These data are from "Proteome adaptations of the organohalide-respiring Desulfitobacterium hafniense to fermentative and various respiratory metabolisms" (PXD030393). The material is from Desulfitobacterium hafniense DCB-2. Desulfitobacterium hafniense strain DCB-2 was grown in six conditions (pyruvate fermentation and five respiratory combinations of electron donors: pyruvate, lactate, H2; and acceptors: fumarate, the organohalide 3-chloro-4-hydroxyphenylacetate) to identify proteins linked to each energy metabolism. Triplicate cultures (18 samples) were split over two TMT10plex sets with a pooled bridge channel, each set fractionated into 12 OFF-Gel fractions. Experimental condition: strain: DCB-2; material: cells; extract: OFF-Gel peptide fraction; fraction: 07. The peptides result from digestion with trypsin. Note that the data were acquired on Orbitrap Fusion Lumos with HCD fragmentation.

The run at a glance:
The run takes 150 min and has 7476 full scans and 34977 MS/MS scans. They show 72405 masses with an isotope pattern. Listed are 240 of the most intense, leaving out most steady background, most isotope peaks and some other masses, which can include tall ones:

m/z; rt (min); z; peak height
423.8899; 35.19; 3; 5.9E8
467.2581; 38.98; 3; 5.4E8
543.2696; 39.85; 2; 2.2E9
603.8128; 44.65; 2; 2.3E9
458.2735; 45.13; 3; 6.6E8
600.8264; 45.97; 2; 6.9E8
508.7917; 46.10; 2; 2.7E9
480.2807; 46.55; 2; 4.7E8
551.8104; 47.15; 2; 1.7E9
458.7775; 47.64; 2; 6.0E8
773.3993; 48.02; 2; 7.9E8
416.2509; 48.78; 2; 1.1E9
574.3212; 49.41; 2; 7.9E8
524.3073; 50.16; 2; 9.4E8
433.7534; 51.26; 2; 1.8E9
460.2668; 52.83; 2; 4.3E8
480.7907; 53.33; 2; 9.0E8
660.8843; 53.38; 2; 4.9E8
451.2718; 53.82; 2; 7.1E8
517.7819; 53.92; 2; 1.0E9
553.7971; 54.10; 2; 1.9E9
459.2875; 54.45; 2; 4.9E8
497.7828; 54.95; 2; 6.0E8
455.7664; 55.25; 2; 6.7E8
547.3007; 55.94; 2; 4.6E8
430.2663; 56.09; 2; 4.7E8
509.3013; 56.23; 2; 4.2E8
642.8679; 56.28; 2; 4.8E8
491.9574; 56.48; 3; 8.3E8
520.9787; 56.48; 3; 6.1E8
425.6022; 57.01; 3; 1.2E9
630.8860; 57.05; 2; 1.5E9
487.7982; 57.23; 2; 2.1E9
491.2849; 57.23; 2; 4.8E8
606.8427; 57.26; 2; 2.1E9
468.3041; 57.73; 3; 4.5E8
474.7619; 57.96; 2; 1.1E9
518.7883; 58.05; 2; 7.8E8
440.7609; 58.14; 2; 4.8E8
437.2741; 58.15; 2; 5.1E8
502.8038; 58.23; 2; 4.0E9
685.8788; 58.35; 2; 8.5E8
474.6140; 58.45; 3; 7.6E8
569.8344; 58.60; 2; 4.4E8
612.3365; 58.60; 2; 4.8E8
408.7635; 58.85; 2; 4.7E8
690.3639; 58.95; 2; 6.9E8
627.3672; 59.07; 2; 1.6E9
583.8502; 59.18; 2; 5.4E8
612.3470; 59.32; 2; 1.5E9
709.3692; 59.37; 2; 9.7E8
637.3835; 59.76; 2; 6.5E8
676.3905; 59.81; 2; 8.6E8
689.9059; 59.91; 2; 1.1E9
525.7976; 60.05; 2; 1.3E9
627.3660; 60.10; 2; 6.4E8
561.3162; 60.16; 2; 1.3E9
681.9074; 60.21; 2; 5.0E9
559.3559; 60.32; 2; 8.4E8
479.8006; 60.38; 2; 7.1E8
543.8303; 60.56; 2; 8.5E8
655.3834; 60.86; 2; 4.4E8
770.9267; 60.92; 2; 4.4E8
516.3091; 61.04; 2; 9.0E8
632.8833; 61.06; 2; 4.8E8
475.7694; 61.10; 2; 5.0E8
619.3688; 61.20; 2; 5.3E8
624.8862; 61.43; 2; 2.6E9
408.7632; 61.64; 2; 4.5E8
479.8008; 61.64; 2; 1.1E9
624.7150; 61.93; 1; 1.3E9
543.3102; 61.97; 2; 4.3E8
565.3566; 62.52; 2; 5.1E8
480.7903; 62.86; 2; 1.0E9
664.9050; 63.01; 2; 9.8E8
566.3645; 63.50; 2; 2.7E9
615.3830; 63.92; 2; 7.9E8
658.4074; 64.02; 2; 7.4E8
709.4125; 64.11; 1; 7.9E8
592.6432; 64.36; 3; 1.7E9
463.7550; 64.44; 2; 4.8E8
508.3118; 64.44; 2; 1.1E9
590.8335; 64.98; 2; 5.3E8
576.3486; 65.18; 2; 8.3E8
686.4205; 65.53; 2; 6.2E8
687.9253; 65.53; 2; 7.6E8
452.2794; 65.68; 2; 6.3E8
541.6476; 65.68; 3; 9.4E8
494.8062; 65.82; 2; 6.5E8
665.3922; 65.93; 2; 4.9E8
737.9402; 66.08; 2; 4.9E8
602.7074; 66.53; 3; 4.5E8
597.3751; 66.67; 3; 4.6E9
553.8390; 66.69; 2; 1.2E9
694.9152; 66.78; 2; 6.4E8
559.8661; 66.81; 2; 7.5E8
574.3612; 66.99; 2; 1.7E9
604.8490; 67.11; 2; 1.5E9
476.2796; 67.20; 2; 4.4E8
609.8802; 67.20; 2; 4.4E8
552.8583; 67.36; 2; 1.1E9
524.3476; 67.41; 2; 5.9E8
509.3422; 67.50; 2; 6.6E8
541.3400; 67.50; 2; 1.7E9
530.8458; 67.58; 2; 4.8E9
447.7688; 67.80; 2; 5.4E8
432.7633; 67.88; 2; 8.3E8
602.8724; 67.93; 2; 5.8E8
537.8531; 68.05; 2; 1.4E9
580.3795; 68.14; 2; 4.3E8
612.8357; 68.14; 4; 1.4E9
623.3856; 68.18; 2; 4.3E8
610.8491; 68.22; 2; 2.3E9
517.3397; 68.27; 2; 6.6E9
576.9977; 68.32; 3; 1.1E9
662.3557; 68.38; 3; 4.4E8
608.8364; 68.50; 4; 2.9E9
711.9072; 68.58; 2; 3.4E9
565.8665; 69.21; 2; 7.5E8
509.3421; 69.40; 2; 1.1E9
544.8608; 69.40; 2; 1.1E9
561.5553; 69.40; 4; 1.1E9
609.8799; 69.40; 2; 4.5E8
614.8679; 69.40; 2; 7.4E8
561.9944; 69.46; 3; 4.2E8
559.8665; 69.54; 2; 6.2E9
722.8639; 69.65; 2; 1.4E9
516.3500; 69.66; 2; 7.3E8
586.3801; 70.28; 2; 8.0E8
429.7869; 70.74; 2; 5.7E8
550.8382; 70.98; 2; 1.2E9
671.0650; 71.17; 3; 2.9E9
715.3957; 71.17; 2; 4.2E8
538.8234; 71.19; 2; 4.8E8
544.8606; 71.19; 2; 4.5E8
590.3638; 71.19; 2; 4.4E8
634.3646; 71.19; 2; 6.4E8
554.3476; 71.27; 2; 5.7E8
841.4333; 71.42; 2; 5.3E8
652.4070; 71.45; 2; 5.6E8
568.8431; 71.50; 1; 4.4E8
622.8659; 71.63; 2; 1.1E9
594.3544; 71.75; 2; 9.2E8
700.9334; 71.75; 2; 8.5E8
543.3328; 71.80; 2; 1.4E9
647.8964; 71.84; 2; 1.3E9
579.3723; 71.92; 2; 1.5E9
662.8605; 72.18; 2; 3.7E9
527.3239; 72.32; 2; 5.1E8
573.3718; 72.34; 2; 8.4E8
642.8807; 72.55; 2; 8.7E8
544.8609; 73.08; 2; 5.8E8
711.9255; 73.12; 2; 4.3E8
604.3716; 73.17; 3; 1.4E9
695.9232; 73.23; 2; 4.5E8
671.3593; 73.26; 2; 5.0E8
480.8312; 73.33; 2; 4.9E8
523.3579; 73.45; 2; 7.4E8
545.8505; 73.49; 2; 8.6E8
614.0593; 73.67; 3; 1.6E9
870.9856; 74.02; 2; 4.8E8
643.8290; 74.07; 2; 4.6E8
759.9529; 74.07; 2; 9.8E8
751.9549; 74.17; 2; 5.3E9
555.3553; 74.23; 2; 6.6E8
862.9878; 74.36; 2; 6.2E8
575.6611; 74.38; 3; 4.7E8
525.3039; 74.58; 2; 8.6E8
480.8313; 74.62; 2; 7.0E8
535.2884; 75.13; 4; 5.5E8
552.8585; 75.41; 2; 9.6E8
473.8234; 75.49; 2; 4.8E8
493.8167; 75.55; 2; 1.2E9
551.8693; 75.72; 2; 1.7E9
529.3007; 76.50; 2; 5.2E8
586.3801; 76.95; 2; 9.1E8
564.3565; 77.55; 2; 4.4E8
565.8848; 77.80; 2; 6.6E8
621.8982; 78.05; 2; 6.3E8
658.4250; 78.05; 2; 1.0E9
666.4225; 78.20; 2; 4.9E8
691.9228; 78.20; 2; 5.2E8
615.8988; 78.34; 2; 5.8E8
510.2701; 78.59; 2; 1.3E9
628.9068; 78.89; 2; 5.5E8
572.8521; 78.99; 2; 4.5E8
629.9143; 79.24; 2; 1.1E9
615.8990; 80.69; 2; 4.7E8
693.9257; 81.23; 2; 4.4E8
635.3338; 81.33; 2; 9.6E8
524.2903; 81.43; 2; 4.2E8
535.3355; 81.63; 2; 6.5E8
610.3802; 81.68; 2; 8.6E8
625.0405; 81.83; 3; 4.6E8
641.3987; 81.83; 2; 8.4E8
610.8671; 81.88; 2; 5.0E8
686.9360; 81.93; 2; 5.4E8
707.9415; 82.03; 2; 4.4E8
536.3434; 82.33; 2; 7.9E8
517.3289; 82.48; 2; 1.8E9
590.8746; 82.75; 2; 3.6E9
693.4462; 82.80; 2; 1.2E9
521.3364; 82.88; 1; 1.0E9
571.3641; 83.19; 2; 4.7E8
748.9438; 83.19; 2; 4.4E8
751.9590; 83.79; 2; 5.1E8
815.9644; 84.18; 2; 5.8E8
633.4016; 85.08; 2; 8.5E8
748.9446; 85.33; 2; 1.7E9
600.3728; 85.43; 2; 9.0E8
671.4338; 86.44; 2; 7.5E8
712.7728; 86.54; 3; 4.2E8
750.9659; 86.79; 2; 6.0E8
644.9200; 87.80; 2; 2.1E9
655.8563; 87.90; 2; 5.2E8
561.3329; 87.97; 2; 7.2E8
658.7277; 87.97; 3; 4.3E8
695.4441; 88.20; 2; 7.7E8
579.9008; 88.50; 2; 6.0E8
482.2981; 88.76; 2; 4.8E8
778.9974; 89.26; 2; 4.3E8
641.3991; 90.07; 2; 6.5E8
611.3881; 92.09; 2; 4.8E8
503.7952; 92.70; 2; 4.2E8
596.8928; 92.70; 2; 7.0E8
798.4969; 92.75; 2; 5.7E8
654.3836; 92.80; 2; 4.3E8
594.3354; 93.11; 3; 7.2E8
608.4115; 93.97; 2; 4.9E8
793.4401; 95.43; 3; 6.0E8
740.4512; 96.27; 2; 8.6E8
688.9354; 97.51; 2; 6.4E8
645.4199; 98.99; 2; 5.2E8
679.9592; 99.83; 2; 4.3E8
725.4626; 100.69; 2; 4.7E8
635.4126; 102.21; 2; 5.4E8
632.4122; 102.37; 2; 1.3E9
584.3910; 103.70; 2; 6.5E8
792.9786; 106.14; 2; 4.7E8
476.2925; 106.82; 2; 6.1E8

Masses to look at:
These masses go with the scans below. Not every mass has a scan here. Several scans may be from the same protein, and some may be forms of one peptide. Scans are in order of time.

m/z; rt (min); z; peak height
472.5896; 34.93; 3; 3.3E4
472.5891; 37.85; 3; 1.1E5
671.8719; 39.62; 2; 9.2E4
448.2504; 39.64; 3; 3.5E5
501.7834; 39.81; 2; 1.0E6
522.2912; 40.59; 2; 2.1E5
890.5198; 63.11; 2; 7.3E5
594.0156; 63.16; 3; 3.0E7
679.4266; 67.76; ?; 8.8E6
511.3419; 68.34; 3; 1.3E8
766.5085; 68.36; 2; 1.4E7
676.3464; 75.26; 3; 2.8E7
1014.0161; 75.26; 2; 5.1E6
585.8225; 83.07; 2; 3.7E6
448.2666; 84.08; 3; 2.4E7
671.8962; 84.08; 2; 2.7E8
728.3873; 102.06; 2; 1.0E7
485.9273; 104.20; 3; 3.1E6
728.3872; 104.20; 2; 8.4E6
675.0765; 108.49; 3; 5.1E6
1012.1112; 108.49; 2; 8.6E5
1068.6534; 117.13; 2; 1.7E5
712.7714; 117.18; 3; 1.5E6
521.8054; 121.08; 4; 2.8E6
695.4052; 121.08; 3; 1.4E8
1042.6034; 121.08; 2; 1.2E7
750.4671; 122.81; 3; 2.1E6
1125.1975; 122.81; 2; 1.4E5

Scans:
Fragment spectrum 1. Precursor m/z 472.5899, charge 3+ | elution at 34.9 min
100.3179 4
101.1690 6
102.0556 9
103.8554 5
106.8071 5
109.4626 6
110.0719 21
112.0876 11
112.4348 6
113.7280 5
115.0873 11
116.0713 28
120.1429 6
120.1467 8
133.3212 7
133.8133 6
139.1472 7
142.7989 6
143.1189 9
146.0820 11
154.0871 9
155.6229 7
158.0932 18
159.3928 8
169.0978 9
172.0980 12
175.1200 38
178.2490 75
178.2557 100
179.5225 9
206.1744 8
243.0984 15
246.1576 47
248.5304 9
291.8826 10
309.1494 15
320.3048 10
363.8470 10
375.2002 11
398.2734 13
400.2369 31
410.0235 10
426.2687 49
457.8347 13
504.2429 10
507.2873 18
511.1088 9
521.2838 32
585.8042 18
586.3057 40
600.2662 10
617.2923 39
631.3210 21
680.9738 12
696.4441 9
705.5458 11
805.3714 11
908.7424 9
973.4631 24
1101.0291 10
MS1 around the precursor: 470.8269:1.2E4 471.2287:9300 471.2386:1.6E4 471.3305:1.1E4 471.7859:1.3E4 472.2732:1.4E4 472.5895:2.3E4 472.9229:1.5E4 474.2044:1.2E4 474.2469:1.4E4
Identified fragments: 102.0556 = imm. E, 112.0876 = imm. R-NH3, 158.0932 = y1-NH3, 175.1200 = y1, 246.1576 = y2, 309.1494 = y5^2+, 375.2002 = y3, 400.2369 = b6^2+, 426.2687 = b2-NH3, 504.2429 = y4, 521.2838 = b8^2+, 585.8042 = b9^2+, 600.2662 = y5-NH3, 617.2923 = y5, 805.3714 = y7, 973.4631 = y9
Call: [TMT6plex]-GRPASTP[Oxidation]EEAR
Reliability: good, 90%

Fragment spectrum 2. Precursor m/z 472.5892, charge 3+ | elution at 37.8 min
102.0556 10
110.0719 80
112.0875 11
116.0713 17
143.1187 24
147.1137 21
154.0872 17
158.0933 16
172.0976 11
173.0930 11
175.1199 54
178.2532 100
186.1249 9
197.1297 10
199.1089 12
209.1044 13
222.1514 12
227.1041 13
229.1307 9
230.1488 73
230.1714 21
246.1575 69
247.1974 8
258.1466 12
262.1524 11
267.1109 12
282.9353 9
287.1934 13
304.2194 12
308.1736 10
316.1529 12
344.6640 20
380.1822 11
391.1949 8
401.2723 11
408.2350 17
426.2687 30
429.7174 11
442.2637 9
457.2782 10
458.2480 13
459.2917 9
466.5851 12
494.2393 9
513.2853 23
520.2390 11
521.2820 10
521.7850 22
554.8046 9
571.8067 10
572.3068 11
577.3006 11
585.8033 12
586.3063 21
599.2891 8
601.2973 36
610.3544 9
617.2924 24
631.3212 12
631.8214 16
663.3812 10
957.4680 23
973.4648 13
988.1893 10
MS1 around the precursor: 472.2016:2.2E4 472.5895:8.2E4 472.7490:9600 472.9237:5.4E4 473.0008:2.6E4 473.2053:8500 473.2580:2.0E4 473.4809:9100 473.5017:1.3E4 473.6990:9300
Identified fragments: 102.0556 = imm. E, 112.0875 = imm. R-NH3, 158.0933 = y1-NH3, 175.1199 = y1, 222.1514 = b2^2+, 229.1307 = y2-NH3, 230.1714 = whole tag, 246.1575 = y2, 287.1934 = b1, 408.2350 = b6^2+, 426.2687 = b2-NH3, 466.5851 = precursor-H2O^3+, 521.2820 = b8^2+, 585.8033 = b9^2+, 601.2973 = y5, 610.3544 = b4-NH3, 973.4648 = y9
Call: [TMT6plex]-GRP[Oxidation]ASTPEEAR
Reliability: speculative, 35%

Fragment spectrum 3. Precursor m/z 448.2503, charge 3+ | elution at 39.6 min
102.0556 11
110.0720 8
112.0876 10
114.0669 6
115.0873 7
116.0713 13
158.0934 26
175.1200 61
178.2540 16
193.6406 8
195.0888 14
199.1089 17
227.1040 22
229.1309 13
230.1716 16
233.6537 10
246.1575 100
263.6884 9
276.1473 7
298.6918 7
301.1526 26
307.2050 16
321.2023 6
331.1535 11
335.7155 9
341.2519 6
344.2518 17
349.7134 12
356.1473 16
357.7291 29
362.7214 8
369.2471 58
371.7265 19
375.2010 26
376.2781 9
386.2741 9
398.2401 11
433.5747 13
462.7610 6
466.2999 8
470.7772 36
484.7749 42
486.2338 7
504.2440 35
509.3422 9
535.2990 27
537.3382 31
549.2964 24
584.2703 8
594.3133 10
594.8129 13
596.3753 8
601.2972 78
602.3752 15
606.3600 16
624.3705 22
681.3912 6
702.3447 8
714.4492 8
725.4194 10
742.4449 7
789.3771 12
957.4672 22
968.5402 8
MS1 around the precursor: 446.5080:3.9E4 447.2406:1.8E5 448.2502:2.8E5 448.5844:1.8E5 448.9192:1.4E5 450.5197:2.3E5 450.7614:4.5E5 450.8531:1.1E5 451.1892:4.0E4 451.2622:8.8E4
Relative to scan 1, this peptide measures about 73.02 Da lighter. Shared peaks include that scan's y1, y2, y3 and y4. Shifted by that mass, divided by the ion's charge: scan 1's b8^2+ to 484.7749 (b7^2+ here), b9^2+ to 549.2964 (b8^2+ here).
Identified fragments: 102.0556 = imm. E, 112.0876 = imm. R-NH3, 158.0934 = y1-NH3, 175.1200 = y1, 193.6406 = b1^2+, 199.1089 = int(TP), 227.1040 = int(PE), 229.1309 = y2-NH3, 230.1716 = whole tag, 233.6537 = b2-NH3^2+, 246.1575 = y2, 301.1526 = y5^2+, 321.2023 = b4^2+, 356.1473 = int(PEE), 362.7214 = b5-H2O^2+, 371.7265 = b5^2+, 375.2010 = y3, 386.2741 = b1, 466.2999 = b2-NH3, 484.7749 = b7^2+, 486.2338 = y4-H2O, 504.2440 = y4, 537.3382 = b3-NH3, 549.2964 = b8^2+, 584.2703 = y5-NH3, 601.2972 = y5, 624.3705 = b4-NH3, 702.3447 = y6, 714.4492 = a5, 725.4194 = b5-NH3, 742.4449 = b5, 789.3771 = y7, 957.4672 = y9, 968.5402 = b7
Call: [TMT6plex]-RPASTPEEAR
Reliability: firm, 99%

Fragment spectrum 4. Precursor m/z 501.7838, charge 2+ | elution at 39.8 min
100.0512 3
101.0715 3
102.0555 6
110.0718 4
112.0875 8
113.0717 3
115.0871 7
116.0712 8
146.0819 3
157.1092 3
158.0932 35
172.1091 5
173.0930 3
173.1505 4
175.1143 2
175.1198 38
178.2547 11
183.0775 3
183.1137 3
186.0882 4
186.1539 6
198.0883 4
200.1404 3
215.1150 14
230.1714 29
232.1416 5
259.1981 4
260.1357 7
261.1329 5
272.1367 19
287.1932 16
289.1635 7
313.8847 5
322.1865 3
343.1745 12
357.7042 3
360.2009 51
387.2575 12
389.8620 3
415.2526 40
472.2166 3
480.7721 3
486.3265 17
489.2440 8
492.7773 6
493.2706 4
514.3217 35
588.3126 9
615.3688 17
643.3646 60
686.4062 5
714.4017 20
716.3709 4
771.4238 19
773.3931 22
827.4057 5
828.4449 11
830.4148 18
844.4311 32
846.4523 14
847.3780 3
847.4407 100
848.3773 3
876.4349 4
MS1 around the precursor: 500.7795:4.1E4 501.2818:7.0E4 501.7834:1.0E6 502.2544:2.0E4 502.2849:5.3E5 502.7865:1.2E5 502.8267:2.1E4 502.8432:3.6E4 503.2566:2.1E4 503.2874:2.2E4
Identified fragments: 101.0715 = imm. Q, 112.0875 = imm. R-NH3, 157.1092 = y1-H2O, 158.0932 = y1-NH3, 175.1198 = y1, 186.0882 = int(AGG), 215.1150 = y2-NH3, 230.1714 = whole tag, 232.1416 = y2, 259.1981 = a1, 272.1367 = y3-NH3, 287.1932 = b1, 289.1635 = y3, 343.1745 = y4-NH3, 360.2009 = y4, 387.2575 = a2, 415.2526 = b2, 472.2166 = y5-NH3, 486.3265 = a3, 489.2440 = y5, 492.7773 = precursor-H2O^2+, 493.2706 = precursor-NH3^2+, 514.3217 = b3, 588.3126 = y6, 615.3688 = a4, 643.3646 = b4, 686.4062 = a5, 714.4017 = b5, 716.3709 = y7, 771.4238 = b6, 828.4449 = b7
Call: [TMT6plex]-GQVQ[Deamidated]AGGR
Reliability: firm, 99%

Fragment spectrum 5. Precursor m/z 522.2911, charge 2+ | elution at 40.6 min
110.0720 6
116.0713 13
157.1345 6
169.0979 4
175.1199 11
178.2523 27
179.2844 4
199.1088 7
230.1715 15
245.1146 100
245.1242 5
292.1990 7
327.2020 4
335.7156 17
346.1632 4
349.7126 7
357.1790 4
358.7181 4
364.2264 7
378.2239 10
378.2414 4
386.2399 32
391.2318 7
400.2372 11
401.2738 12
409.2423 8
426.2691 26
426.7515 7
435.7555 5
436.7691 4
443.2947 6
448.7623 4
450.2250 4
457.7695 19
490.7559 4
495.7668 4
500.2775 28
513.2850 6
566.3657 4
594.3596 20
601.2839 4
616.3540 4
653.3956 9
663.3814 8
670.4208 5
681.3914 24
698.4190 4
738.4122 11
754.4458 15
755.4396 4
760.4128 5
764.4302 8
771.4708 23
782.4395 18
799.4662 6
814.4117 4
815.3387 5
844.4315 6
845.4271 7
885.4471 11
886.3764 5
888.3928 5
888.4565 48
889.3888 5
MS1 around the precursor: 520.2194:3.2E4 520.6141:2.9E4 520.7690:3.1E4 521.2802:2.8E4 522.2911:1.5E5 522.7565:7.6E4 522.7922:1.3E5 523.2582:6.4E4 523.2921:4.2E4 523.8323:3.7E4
Relative to scan 1, this peptide measures about 372.18 Da lighter. Recurring here: that scan's b6^2+. Shifted by that mass: scan 1's y5 to 245.1146 (y2 here), y9 to 601.2839 (y6 here).
Identified fragments: 230.1715 = whole tag, 245.1146 = y2, 346.1632 = y3, 349.7126 = b5^2+, 357.1790 = int(PAST), 391.2318 = b6-H2O^2+, 400.2372 = b6^2+, 426.2691 = b2-NH3, 443.2947 = b2, 448.7623 = b7^2+, 513.2850 = precursor-H2O^2+, 594.3596 = b4-NH3, 601.2839 = y6, 670.4208 = a5, 681.3914 = b5-NH3, 698.4190 = b5, 771.4708 = a6, 782.4395 = b6-NH3, 799.4662 = b6
Call: [TMT6plex]-GRPASTPE
Reliability: good, 85%

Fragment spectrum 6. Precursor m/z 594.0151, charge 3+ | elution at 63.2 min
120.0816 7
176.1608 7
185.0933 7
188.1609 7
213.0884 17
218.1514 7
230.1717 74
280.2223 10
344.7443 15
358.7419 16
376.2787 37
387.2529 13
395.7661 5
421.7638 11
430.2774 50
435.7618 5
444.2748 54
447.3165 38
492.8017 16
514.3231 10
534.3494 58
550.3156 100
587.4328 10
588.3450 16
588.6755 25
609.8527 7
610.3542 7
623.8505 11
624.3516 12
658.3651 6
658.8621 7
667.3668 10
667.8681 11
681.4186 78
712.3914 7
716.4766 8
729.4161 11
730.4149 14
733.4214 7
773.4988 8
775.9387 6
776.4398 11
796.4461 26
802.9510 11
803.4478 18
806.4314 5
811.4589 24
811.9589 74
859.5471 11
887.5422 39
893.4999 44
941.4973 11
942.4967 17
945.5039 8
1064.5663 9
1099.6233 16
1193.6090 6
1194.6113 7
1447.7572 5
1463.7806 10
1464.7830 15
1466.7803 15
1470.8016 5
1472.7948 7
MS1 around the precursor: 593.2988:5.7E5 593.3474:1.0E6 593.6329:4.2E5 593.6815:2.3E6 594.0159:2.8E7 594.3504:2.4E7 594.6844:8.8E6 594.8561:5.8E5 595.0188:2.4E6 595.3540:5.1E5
Identified fragments: 120.0816 = imm. F, 185.0933 = int(PD-CO), 213.0884 = int(PD), 230.1717 = whole tag, 358.7419 = b2^2+, 376.2787 = y1, 387.2529 = b3^2+, 435.7618 = b4-NH3^2+, 444.2748 = b4^2+, 447.3165 = y2, 492.8017 = b5^2+, 534.3494 = y3, 550.3156 = b6^2+, 587.4328 = b1, 588.3450 = precursor-NH3^3+, 588.6755 = precursor-NH3^3+ isotope, 623.8505 = b7^2+, 624.3516 = b7^2+ isotope, 658.3651 = b8-H2O^2+, 658.8621 = b8-H2O^2+ isotope, 667.3668 = b8^2+, 667.8681 = b8^2+ isotope, 681.4186 = y4, 716.4766 = b2, 773.4988 = b3, 796.4461 = y5, 859.5471 = a4, 887.5422 = b4, 893.4999 = y6, 1064.5663 = y8, 1099.6233 = b6, 1193.6090 = y9, 1194.6113 = y9 isotope
Call: [TMT6plex]-K[TMT6plex]EGNPDFSAK[TMT6plex]
Reliability: firm, 99%

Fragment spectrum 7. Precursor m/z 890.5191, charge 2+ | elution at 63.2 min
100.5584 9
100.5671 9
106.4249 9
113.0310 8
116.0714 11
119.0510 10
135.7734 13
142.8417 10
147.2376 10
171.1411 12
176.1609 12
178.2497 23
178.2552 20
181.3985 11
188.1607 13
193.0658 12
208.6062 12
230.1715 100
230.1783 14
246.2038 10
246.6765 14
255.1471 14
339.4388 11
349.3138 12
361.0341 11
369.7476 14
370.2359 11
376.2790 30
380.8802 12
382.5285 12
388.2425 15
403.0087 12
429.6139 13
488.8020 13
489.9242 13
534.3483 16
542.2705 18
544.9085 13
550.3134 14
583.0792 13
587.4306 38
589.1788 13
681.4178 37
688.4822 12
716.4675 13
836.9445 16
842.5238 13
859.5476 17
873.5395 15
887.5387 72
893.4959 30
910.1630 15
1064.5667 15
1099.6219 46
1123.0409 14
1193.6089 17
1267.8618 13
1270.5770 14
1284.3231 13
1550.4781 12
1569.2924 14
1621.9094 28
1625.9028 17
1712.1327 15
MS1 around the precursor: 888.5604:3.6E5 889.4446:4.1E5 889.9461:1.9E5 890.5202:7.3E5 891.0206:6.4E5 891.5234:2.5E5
Same neutral mass as scan 6, at another charge and at about the same time. Recurring here: that scan's b6, b6^2+, y1, y3, y4, y6, y8 and y9.
Identified fragments: 230.1715 = whole tag, 376.2790 = y1, 534.3483 = y3, 550.3134 = b6^2+, 587.4306 = b1, 681.4178 = y4, 688.4822 = a2, 716.4675 = b2, 859.5476 = a4, 887.5387 = b4, 893.4959 = y6, 1064.5667 = y8, 1099.6219 = b6, 1193.6089 = y9
Call: [TMT6plex]-K[TMT6plex]EGNPDFSAK[TMT6plex]
Reliability: firm, 99%

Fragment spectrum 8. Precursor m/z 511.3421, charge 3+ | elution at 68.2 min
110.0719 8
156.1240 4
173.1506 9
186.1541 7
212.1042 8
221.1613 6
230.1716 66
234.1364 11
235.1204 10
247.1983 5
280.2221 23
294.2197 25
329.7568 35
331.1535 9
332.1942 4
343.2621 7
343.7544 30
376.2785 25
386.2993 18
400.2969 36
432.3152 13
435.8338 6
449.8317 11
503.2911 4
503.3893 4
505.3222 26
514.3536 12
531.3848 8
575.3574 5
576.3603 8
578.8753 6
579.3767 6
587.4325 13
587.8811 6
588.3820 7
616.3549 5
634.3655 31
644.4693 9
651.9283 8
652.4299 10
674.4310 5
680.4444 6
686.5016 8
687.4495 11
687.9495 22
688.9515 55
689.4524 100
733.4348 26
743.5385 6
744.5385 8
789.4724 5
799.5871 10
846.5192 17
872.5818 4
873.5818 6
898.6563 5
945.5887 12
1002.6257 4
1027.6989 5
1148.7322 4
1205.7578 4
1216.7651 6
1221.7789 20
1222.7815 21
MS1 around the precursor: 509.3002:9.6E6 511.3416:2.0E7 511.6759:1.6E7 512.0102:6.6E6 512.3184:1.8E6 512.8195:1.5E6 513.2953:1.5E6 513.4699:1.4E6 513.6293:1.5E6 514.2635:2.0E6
Identified fragments: 230.1716 = whole tag, 294.2197 = b1^2+, 343.7544 = b2^2+, 376.2785 = y1, 400.2969 = b3^2+, 449.8317 = b4^2+, 505.3222 = y2, 514.3536 = b5^2+, 578.8753 = b6^2+, 579.3767 = b6^2+ isotope, 587.4325 = b1, 616.3549 = y3-H2O, 634.3655 = y3, 686.5016 = b2, 733.4348 = y4, 799.5871 = b3, 846.5192 = y5, 898.6563 = b4, 945.5887 = y6, 1027.6989 = b5
Call: [TMT6plex]-K[TMT6plex]VLVEEK[TMT6plex]
Reliability: firm, 99%

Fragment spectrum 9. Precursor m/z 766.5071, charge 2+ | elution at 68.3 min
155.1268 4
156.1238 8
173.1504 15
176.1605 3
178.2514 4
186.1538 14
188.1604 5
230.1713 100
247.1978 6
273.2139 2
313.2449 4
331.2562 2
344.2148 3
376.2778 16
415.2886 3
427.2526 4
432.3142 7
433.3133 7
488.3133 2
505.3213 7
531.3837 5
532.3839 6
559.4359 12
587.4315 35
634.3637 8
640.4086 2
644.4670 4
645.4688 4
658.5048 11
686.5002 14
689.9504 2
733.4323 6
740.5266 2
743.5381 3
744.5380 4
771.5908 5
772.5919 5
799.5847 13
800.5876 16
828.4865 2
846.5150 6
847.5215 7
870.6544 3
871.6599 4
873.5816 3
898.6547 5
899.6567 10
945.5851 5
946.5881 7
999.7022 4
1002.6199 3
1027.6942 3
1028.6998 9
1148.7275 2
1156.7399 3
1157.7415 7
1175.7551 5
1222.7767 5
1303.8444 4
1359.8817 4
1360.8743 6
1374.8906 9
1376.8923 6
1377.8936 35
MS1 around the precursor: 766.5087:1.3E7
The same neutral mass as scan 8, in a different charge state and at about the same time. Shared peaks include that scan's b4, b5, y1, y2, y3, y4, y5 and y6.
Identified fragments: 230.1713 = whole tag, 376.2778 = y1, 505.3213 = y2, 559.4359 = a1, 587.4315 = b1, 634.3637 = y3, 658.5048 = a2, 686.5002 = b2, 733.4323 = y4, 771.5908 = a3, 799.5847 = b3, 846.5150 = y5, 870.6544 = a4, 898.6547 = b4, 945.5851 = y6, 999.7022 = a5, 1027.6942 = b5, 1156.7399 = b6
Call: [TMT6plex]-K[TMT6plex]VLVEEK[TMT6plex]
Reliability: firm, 99%

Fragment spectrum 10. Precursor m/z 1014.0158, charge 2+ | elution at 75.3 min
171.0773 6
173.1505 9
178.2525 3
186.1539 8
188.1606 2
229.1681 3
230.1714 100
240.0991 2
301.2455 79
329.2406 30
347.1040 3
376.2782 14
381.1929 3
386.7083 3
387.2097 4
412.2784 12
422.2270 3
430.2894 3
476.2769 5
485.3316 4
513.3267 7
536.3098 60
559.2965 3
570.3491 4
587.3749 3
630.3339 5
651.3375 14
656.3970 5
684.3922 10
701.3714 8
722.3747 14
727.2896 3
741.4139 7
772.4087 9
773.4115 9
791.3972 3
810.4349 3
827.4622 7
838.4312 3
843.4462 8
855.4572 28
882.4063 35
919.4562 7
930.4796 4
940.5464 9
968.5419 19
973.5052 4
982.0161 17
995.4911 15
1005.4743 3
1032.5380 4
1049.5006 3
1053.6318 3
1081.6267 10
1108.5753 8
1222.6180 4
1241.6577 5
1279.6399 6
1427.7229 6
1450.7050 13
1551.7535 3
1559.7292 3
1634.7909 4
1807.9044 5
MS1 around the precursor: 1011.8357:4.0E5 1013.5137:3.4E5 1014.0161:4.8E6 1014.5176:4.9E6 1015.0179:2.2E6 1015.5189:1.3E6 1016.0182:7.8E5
Identified fragments: 230.1714 = whole tag, 301.2455 = a1, 329.2406 = b1, 347.1040 = int(C[Carbamidomethyl]AD), 376.2782 = y1, 387.2097 = int(LIC[Carbamidomethyl]), 412.2784 = b2-CH4SO, 476.2769 = b2, 513.3267 = b3-CH4SO, 536.3098 = y2, 570.3491 = b4-CH4SO, 651.3375 = y3, 684.3922 = b5-CH4SO, 722.3747 = y4, 741.4139 = b6-CH4SO, 855.4572 = b7-CH4SO, 882.4063 = y5, 919.4562 = b7, 968.5419 = b8-CH4SO, 982.0161 = precursor-CH4SO^2+, 995.4911 = y6, 1032.5380 = b8, 1081.6267 = b9-CH4SO, 1108.5753 = y7, 1222.6180 = y8, 1241.6577 = b10-CH4SO, 1279.6399 = y9, 1427.7229 = b12-CH4SO, 1450.7050 = y11, 1551.7535 = y12, 1634.7909 = y13-CH4SO
Call: [TMT6plex]-VM[Oxidation]TGNGNLIC[Carbamidomethyl]ADC[Carbamidomethyl]K[TMT6plex]
Reliability: firm, 99%

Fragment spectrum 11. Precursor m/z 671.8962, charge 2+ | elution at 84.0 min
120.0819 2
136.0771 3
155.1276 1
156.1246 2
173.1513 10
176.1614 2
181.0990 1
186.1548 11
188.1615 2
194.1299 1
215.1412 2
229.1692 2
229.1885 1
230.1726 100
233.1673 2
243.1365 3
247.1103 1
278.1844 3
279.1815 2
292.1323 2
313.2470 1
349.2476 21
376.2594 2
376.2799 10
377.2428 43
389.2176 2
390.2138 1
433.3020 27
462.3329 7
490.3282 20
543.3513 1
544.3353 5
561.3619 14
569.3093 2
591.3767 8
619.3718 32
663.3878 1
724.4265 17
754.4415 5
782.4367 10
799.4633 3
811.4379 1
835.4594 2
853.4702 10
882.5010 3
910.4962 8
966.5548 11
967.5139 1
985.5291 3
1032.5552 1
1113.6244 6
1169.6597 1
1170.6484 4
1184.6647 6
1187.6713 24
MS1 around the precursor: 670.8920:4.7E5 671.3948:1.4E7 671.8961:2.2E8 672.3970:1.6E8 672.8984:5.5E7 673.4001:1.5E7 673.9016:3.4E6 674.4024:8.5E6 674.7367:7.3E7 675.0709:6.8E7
Identified fragments: 120.0819 = imm. F, 136.0771 = imm. Y, 215.1412 = int(LE-CO), 230.1726 = whole tag, 243.1365 = int(LE), 292.1323 = int(YQ), 349.2476 = a1, 376.2799 = y1, 377.2428 = b1, 433.3020 = y2, 462.3329 = a2, 490.3282 = b2, 543.3513 = y3-H2O, 544.3353 = y3-NH3, 561.3619 = y3, 591.3767 = a3, 619.3718 = b3, 663.3878 = precursor-NH3^2+, 724.4265 = y4, 754.4415 = a4, 782.4367 = b4, 835.4594 = y5-H2O, 853.4702 = y5, 882.5010 = a5, 910.4962 = b5, 966.5548 = y6, 967.5139 = b6
Call: [TMT6plex]-FLEYQGK[TMT6plex]
Reliability: firm, 99%

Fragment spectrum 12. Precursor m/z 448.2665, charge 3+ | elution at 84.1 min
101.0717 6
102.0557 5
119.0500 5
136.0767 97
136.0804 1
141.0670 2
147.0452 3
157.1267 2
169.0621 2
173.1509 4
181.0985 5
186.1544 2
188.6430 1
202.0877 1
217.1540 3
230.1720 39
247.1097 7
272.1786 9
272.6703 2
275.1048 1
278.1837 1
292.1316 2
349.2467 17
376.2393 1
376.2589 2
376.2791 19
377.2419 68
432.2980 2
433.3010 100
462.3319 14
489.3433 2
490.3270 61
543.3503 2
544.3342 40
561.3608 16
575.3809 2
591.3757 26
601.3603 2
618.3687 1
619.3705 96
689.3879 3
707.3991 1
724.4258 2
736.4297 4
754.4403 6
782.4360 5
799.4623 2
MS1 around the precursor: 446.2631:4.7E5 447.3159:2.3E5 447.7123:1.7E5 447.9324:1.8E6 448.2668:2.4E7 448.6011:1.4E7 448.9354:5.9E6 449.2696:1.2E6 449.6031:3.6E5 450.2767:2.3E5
Same neutral mass as scan 11, at another charge and at about the same time. Shared peaks include that scan's b1, b2, b3, b4, y1, y2, y3 and y4.
Identified fragments: 101.0717 = imm. Q, 102.0557 = imm. E, 136.0767 = imm. Y, 188.6430 = y1^2+, 217.1540 = y2^2+, 230.1720 = whole tag, 272.6703 = y3-NH3^2+, 292.1316 = int(YQ), 349.2467 = a1, 376.2791 = y1, 377.2419 = b1, 433.3010 = y2, 462.3319 = a2, 490.3270 = b2, 543.3503 = y3-H2O, 544.3342 = y3-NH3, 561.3608 = y3, 591.3757 = a3, 601.3603 = b3-H2O, 619.3705 = b3, 707.3991 = y4-NH3, 724.4258 = y4, 754.4403 = a4, 782.4360 = b4
Call: [TMT6plex]-FLEYQGK[TMT6plex]
Reliability: firm, 99%

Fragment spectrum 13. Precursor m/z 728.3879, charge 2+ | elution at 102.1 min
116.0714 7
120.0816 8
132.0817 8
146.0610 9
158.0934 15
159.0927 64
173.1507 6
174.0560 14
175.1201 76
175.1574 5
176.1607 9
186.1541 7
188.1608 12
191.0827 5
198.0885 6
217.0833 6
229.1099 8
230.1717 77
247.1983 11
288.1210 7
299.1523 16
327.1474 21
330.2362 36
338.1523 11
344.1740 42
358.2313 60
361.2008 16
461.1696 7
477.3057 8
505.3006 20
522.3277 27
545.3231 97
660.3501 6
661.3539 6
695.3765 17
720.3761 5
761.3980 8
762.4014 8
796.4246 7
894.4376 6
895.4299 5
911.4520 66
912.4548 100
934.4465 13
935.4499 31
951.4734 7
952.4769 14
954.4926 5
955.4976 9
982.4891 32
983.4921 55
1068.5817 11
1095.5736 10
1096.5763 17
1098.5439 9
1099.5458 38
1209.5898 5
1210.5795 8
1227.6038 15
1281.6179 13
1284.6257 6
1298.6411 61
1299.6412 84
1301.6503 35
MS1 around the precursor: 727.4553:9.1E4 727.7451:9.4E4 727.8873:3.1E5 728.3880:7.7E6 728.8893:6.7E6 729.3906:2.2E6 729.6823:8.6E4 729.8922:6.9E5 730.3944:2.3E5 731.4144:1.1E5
Identified fragments: 120.0816 = imm. F, 158.0934 = y1-NH3, 159.0927 = imm. W, 175.1201 = y1, 217.0833 = int(TD), 230.1717 = whole tag, 288.1210 = int(TDA), 330.2362 = a1, 338.1523 = int(FW[Trp->Kynurenin]), 344.1740 = y2-NH3, 358.2313 = b1, 361.2008 = y2, 477.3057 = a2, 505.3006 = b2, 545.3231 = y4, 660.3501 = y5, 695.3765 = b3, 761.3980 = y6, 796.4246 = b4, 911.4520 = b5, 934.4465 = y7-NH3, 951.4734 = y7, 954.4926 = a6, 982.4891 = b6, 1095.5736 = b7, 1098.5439 = y8
Call: [TMT6plex]-QFW[Trp->Kynurenin]TDAIWR
Reliability: good, 90%

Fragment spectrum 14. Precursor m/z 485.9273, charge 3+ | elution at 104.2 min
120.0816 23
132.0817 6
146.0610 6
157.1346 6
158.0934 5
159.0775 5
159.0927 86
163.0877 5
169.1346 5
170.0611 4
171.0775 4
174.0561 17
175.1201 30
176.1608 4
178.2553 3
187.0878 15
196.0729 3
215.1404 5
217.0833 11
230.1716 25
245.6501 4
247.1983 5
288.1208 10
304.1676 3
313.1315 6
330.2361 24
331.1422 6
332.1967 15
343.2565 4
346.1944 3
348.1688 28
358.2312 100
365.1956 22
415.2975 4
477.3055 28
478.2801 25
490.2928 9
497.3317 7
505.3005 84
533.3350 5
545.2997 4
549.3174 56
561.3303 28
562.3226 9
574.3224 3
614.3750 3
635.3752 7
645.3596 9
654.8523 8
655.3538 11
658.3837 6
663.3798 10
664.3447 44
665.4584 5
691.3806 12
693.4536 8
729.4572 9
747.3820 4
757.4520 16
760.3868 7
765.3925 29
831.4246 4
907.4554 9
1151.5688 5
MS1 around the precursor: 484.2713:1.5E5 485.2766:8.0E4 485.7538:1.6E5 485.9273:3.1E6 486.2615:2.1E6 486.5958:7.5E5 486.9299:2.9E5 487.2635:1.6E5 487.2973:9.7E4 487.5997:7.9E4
Same neutral mass as scan 13, in a different charge state, but 2 min later. A modification may sit on another residue here, which would move the fragments between the two sites. The peaks in common include that scan's b1, b2 and y1.
Identified fragments: 120.0816 = imm. F, 158.0934 = y1-NH3, 159.0927 = imm. W, 175.1201 = y1, 217.0833 = int(TD), 230.1716 = whole tag, 288.1208 = int(TDA), 304.1676 = int(IW[Trp->Kynurenin]), 330.2361 = a1, 348.1688 = y2-NH3, 358.2312 = b1, 365.1956 = y2, 477.3055 = a2, 478.2801 = y3, 505.3005 = b2, 549.3174 = y4, 663.3798 = a3, 664.3447 = y5, 691.3806 = b3, 747.3820 = y6-H2O, 765.3925 = y6, 907.4554 = b5
Call: [TMT6plex]-QFWTDAIW[Trp->Kynurenin]R
Reliability: good, 90%

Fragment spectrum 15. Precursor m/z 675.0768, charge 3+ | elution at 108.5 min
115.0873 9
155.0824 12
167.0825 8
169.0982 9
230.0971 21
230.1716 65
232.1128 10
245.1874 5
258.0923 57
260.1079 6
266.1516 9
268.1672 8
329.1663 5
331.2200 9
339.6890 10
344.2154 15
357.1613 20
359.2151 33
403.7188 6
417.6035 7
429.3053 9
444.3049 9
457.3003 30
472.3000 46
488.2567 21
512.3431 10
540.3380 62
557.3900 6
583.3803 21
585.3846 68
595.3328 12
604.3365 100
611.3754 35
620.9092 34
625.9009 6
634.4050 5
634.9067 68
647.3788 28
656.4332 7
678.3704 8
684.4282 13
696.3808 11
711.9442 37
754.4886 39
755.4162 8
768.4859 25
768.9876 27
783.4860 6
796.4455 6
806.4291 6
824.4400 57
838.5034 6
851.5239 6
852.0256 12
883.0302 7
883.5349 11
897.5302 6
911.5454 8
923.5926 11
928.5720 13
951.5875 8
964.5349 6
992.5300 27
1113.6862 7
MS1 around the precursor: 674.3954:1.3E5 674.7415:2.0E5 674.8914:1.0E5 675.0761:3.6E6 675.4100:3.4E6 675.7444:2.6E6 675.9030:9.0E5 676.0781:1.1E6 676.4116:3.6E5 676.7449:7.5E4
Identified fragments: 230.1716 = whole tag, 268.1672 = int(PGL), 331.2200 = a1, 357.1613 = int(PC[Carbamidomethyl]V), 359.2151 = b1, 444.3049 = a2, 472.3000 = b2, 488.2567 = y4, 512.3431 = int(K[TMT6plex]PG), 557.3900 = a3, 583.3803 = int(QK[TMT6plex]P), 585.3846 = b3, 625.9009 = b7-H2O^2+, 634.9067 = b7^2+, 684.4282 = int(PTQK[TMT6plex]), 711.9442 = b9^2+, 755.4162 = y7, 768.4859 = b10^2+, 768.9876 = b10^2+ isotope, 783.4860 = b5, 838.5034 = int(PTQK[TMT6plex]PG), 911.5454 = b6
Call: [TMT6plex]-EILPTQK[TMT6plex]PGLPC[Carbamidomethyl]VL
Reliability: firm, 99%

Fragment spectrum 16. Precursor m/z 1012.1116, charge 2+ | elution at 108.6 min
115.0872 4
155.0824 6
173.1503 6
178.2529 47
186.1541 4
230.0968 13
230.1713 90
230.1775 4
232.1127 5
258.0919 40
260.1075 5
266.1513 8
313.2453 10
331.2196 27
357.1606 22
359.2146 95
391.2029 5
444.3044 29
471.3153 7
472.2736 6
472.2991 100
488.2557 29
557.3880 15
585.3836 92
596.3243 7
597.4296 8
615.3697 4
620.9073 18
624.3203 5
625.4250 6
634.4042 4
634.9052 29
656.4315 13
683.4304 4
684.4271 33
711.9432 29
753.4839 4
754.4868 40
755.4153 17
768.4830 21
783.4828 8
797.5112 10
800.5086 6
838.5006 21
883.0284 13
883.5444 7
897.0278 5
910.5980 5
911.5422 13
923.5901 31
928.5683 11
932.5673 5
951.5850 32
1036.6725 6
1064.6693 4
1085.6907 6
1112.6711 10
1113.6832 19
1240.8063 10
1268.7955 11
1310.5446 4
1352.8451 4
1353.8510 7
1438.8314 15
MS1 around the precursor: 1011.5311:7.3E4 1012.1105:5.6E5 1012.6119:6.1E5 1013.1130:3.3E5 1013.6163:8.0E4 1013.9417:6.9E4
The same neutral mass as scan 15, at another charge and at about the same time. Recurring here: scan 15's b3, b5, b6, b7^2+, b9^2+, b10^2+, y4 and y7.
Identified fragments: 155.0824 = int(PG), 230.0968 = int(PC[Carbamidomethyl]-CO), 230.1713 = whole tag, 232.1127 = int(C[Carbamidomethyl]V-CO), 258.0919 = int(PC[Carbamidomethyl]), 260.1075 = int(C[Carbamidomethyl]V), 331.2196 = a1, 357.1606 = int(PC[Carbamidomethyl]V), 359.2146 = b1, 391.2029 = y3, 444.3044 = a2, 472.2991 = b2, 488.2557 = y4, 557.3880 = a3, 585.3836 = b3, 624.3203 = int(PGLPC[Carbamidomethyl]V), 625.4250 = int(K[TMT6plex]PGL), 634.9052 = b7^2+, 683.4304 = b8^2+, 684.4271 = int(PTQK[TMT6plex]), 711.9432 = b9^2+, 755.4153 = y7, 768.4830 = b10^2+, 783.4828 = b5, 838.5006 = int(PTQK[TMT6plex]PG), 883.5444 = a6, 897.0278 = b12^2+, 911.5422 = b6, 1112.6711 = y8, 1240.8063 = a7, 1268.7955 = b7, 1438.8314 = y11
Call: [TMT6plex]-EILPTQK[TMT6plex]PGLPC[Carbamidomethyl]VL
Reliability: firm, 99%

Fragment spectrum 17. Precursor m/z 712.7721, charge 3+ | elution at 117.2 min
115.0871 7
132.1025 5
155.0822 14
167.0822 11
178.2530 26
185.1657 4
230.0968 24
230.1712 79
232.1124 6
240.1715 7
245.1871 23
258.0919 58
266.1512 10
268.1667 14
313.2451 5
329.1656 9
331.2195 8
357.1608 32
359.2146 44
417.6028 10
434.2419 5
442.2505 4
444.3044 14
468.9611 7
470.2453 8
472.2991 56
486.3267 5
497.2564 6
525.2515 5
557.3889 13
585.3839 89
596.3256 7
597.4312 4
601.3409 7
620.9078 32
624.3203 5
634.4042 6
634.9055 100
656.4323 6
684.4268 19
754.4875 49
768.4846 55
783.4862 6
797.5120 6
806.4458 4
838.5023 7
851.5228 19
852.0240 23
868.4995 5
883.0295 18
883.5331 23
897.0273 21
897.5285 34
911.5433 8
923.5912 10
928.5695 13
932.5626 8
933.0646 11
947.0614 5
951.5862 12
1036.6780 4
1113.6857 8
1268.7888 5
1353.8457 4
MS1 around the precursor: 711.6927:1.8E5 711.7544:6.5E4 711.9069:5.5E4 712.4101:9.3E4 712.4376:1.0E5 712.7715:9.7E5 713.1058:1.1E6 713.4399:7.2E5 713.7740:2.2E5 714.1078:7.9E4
Compared with scan 16, this peptide measures about 113.09 Da heavier. The peaks in common include scan 16's b1, b2, b3, b5, b6, b7^2+, b10^2+ and b12^2+. Moved by the same mass: that scan's y4 to 601.3409 (y5 here), y7 to 868.4995 (y8 here).
Identified fragments: 132.1025 = y1, 230.1712 = whole tag, 245.1871 = y2, 268.1667 = int(PGL), 331.2195 = a1, 357.1608 = int(PC[Carbamidomethyl]V), 359.2146 = b1, 444.3044 = a2, 470.2453 = int(LPC[Carbamidomethyl]V), 472.2991 = b2, 525.2515 = int(PGLPC[Carbamidomethyl]), 557.3889 = a3, 585.3839 = b3, 601.3409 = y5, 624.3203 = int(PGLPC[Carbamidomethyl]V), 634.9055 = b7^2+, 684.4268 = int(PTQK[TMT6plex]), 768.4846 = b10^2+, 783.4862 = b5, 838.5023 = int(PTQK[TMT6plex]PG), 868.4995 = y8, 897.0273 = b12^2+, 897.5285 = b12^2+ isotope, 911.5433 = b6
Call: [TMT6plex]-EILPTQK[TMT6plex]PGLPC[Carbamidomethyl]VLL
Reliability: firm, 99%

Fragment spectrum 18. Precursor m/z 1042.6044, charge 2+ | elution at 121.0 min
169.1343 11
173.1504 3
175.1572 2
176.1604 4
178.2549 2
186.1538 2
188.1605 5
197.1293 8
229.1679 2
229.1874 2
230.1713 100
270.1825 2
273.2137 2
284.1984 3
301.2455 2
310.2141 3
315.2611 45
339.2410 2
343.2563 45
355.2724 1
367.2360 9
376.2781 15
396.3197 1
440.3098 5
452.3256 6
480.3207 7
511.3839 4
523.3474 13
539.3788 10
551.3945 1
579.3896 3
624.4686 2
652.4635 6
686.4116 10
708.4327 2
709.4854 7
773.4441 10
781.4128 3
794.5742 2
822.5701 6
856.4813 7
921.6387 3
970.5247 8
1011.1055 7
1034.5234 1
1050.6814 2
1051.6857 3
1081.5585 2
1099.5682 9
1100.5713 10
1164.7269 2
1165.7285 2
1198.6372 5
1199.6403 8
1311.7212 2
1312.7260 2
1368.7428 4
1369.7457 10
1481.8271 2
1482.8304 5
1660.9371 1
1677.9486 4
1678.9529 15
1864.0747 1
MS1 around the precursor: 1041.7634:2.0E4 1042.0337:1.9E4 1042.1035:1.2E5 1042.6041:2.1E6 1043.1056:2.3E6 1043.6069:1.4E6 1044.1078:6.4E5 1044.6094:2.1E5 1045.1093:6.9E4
Identified fragments: 230.1713 = whole tag, 270.1825 = int(VLG), 284.1984 = int(LGL), 310.2141 = int(PVL), 315.2611 = a1, 343.2563 = b1, 367.2360 = int(PVLG), 376.2781 = y1, 440.3098 = b2, 480.3207 = int(PVLGL), 511.3839 = a3, 523.3474 = y2, 539.3788 = b3, 579.3896 = int(PVLGLV), 624.4686 = a4, 652.4635 = b4, 686.4116 = y3, 709.4854 = b5, 773.4441 = y4, 794.5742 = a6, 822.5701 = b6, 856.4813 = y5-CH4SO, 921.6387 = b7, 970.5247 = y6-CH4SO, 1034.5234 = y6, 1050.6814 = b8, 1051.6857 = b8 isotope, 1099.5682 = y7-CH4SO, 1100.5713 = y7-CH4SO isotope, 1164.7269 = b9, 1165.7285 = b9 isotope, 1198.6372 = y8-CH4SO, 1311.7212 = y9-CH4SO, 1312.7260 = y9-CH4SO isotope, 1368.7428 = y10-CH4SO, 1481.8271 = y11-CH4SO, 1677.9486 = y13-CH4SO
Call: [TMT6plex]-IPVLGLVENM[Oxidation]SYFK[TMT6plex]
Reliability: firm, 99%

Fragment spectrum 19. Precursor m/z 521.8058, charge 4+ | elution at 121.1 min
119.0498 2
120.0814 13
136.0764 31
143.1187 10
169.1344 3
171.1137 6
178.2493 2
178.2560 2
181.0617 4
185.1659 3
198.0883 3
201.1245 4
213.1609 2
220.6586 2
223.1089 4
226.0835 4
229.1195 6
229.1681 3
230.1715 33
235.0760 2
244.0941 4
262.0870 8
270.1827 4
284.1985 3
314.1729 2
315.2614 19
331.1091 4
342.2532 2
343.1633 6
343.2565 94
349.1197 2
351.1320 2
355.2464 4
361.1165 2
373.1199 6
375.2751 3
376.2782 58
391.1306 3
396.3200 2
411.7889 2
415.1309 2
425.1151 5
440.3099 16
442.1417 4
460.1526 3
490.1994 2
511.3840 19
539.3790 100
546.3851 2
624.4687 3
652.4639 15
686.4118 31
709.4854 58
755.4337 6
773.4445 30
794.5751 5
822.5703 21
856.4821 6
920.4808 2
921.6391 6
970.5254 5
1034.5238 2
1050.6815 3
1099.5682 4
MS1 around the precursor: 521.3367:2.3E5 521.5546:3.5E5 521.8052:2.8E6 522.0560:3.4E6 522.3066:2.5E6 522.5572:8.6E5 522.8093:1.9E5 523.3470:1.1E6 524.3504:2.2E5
The same neutral mass as scan 18, in a different charge state and at about the same time. Recurring here: that scan's b5, b6, b7, b8, y1, y3, y4 and y6.
Identified fragments: 120.0814 = imm. F, 136.0764 = imm. Y, 143.1187 = int(LG-CO), 171.1137 = int(LG), 185.1659 = int(VL-CO), 201.1245 = int(VE-CO), 213.1609 = int(VL), 226.0835 = int(EN-H2O), 229.1195 = int(VE), 230.1715 = whole tag, 235.0760 = int(M[Oxidation]S), 244.0941 = int(EN), 262.0870 = int(NM[Oxidation]), 270.1827 = int(VLG), 284.1985 = int(LGL), 315.2614 = a1, 331.1091 = int(NM[Oxidation]S-H2O), 343.1633 = int(VEN), 343.2565 = b1, 349.1197 = int(NM[Oxidation]S), 373.1199 = int(ENM[Oxidation]-H2O), 376.2782 = y1, 391.1306 = int(ENM[Oxidation]), 440.3099 = b2, 490.1994 = int(VENM[Oxidation]), 511.3840 = a3, 539.3790 = b3, 624.4687 = a4, 652.4639 = b4, 686.4118 = y3, 709.4854 = b5, 755.4337 = y4-H2O, 773.4445 = y4, 794.5751 = a6, 822.5703 = b6, 856.4821 = y5-CH4SO, 920.4808 = y5, 921.6391 = b7, 970.5254 = y6-CH4SO, 1034.5238 = y6, 1050.6815 = b8, 1099.5682 = y7-CH4SO
Call: [TMT6plex]-IPVLGLVENM[Oxidation]SYFK[TMT6plex]
Reliability: firm, 99%

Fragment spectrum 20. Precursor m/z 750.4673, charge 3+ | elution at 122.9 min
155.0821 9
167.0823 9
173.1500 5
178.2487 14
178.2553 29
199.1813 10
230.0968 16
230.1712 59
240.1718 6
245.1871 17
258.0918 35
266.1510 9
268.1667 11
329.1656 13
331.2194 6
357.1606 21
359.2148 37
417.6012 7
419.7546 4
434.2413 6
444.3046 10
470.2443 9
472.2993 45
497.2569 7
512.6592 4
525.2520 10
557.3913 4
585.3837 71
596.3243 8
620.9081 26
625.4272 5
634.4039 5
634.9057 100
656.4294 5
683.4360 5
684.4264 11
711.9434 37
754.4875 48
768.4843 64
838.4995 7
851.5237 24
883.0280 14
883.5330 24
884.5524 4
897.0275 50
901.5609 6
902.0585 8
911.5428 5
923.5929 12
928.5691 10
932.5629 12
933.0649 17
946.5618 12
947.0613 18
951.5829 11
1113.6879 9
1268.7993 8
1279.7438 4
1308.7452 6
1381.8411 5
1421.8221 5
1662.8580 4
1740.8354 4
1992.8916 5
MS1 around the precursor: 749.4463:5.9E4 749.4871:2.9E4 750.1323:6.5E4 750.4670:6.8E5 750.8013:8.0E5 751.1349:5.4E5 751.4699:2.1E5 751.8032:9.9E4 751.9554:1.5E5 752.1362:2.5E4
Compared with scan 17, this peptide measures about 113.09 Da heavier. Recurring here: that scan's b1, b2, b3, b6, b7^2+, b10^2+, b12^2+ and y2.
Identified fragments: 155.0821 = int(PG), 230.0968 = int(PC[Carbamidomethyl]-CO), 230.1712 = whole tag, 245.1871 = y2, 258.0918 = int(PC[Carbamidomethyl]), 268.1667 = int(PGL), 331.2194 = a1, 357.1606 = int(PC[Carbamidomethyl]V), 359.2148 = b1, 444.3046 = a2, 470.2443 = int(LPC[Carbamidomethyl]V), 472.2993 = b2, 525.2520 = int(PGLPC[Carbamidomethyl]), 557.3913 = a3, 585.3837 = b3, 625.4272 = int(K[TMT6plex]PGL), 634.9057 = b7^2+, 683.4360 = b8^2+, 684.4264 = int(PTQK[TMT6plex]), 711.9434 = b9^2+, 768.4843 = b10^2+, 838.4995 = int(PTQK[TMT6plex]PG), 897.0275 = b12^2+, 911.5428 = b6, 946.5618 = b13^2+, 947.0613 = b13^2+ isotope, 1268.7993 = b7
Call: [TMT6plex]-EILPTQK[TMT6plex]PGLPC[Carbamidomethyl]VLLL
Reliability: firm, 99%

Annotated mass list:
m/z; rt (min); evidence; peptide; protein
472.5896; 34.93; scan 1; [TMT6plex]-GRPASTP[Oxidation]EEAR; Succinate--CoA ligase (ADP-forming) (B8G051)
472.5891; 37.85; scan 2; [TMT6plex]-GRP[Oxidation]ASTPEEAR (only a guess); Succinate--CoA ligase (ADP-forming) (B8G051), if the peptide is right
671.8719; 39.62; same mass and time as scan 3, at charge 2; [TMT6plex]-RPASTPEEAR; Succinate--CoA ligase (ADP-forming) (B8G051)
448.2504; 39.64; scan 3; [TMT6plex]-RPASTPEEAR; Succinate--CoA ligase (ADP-forming) (B8G051)
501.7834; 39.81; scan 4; [TMT6plex]-GQVQ[Deamidated]AGGR; Succinate--CoA ligase (ADP-forming) (B8G051)
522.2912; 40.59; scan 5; [TMT6plex]-GRPASTPE; Succinate--CoA ligase (ADP-forming) (B8G051)
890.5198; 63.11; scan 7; [TMT6plex]-K[TMT6plex]EGNPDFSAK[TMT6plex]; Iron-sulfur cluster carrier protein (B8FRB0)
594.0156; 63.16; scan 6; [TMT6plex]-K[TMT6plex]EGNPDFSAK[TMT6plex]; Iron-sulfur cluster carrier protein (B8FRB0)
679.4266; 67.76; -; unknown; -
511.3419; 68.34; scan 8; [TMT6plex]-K[TMT6plex]VLVEEK[TMT6plex]; Succinate--CoA ligase (ADP-forming) (B8G051)
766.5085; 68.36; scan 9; [TMT6plex]-K[TMT6plex]VLVEEK[TMT6plex]; Succinate--CoA ligase (ADP-forming) (B8G051)
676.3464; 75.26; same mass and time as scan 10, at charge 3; [TMT6plex]-VM[Oxidation]TGNGNLIC[Carbamidomethyl]ADC[Carbamidomethyl]K[TMT6plex]; Succinate--CoA ligase (ADP-forming) (B8G051)
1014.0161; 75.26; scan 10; [TMT6plex]-VM[Oxidation]TGNGNLIC[Carbamidomethyl]ADC[Carbamidomethyl]K[TMT6plex]; Succinate--CoA ligase (ADP-forming) (B8G051)
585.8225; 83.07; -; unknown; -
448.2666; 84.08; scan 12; [TMT6plex]-FLEYQGK[TMT6plex]; Succinate--CoA ligase (ADP-forming) (B8G051)
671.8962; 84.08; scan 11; [TMT6plex]-FLEYQGK[TMT6plex]; Succinate--CoA ligase (ADP-forming) (B8G051)
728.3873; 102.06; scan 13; [TMT6plex]-QFW[Trp->Kynurenin]TDAIWR; Iron-sulfur cluster carrier protein (B8FRB0)
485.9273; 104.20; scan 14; [TMT6plex]-QFWTDAIW[Trp->Kynurenin]R; Iron-sulfur cluster carrier protein (B8FRB0)
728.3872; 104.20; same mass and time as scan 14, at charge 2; [TMT6plex]-QFWTDAIW[Trp->Kynurenin]R; Iron-sulfur cluster carrier protein (B8FRB0)
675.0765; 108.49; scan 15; [TMT6plex]-EILPTQK[TMT6plex]PGLPC[Carbamidomethyl]VL; Succinate--CoA ligase (ADP-forming) (B8G051)
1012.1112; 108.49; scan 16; [TMT6plex]-EILPTQK[TMT6plex]PGLPC[Carbamidomethyl]VL; Succinate--CoA ligase (ADP-forming) (B8G051)
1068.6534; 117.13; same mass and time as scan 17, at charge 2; [TMT6plex]-EILPTQK[TMT6plex]PGLPC[Carbamidomethyl]VLL; Succinate--CoA ligase (ADP-forming) (B8G051)
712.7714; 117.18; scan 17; [TMT6plex]-EILPTQK[TMT6plex]PGLPC[Carbamidomethyl]VLL; Succinate--CoA ligase (ADP-forming) (B8G051)
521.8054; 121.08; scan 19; [TMT6plex]-IPVLGLVENM[Oxidation]SYFK[TMT6plex]; Iron-sulfur cluster carrier protein (B8FRB0)
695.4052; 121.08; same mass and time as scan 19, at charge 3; [TMT6plex]-IPVLGLVENM[Oxidation]SYFK[TMT6plex]; Iron-sulfur cluster carrier protein (B8FRB0)
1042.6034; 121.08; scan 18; [TMT6plex]-IPVLGLVENM[Oxidation]SYFK[TMT6plex]; Iron-sulfur cluster carrier protein (B8FRB0)
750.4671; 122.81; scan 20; [TMT6plex]-EILPTQK[TMT6plex]PGLPC[Carbamidomethyl]VLLL; Succinate--CoA ligase (ADP-forming) (B8G051)
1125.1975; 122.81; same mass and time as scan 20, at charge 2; [TMT6plex]-EILPTQK[TMT6plex]PGLPC[Carbamidomethyl]VLLL; Succinate--CoA ligase (ADP-forming) (B8G051)

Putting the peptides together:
- Scans 1, 3, 4, 5, 8, 9, 10, 11, 12, 15, 16, 17 and 20: 10 peptides of Succinate--CoA ligase (ADP-forming) (Dhaf_3089, B8G051). These scans cover residues 4-10, 23-33, 47-54, 88-94, 194-207 and 347-362 of its 425 residues. Scan 2 may belong here too.
- Scans 6, 7, 13, 14, 18 and 19: 3 peptides of Iron-sulfur cluster carrier protein (Dhaf_1985, B8FRB0). These scans cover residues 20-29, 136-144 and 199-212 of its 282 residues.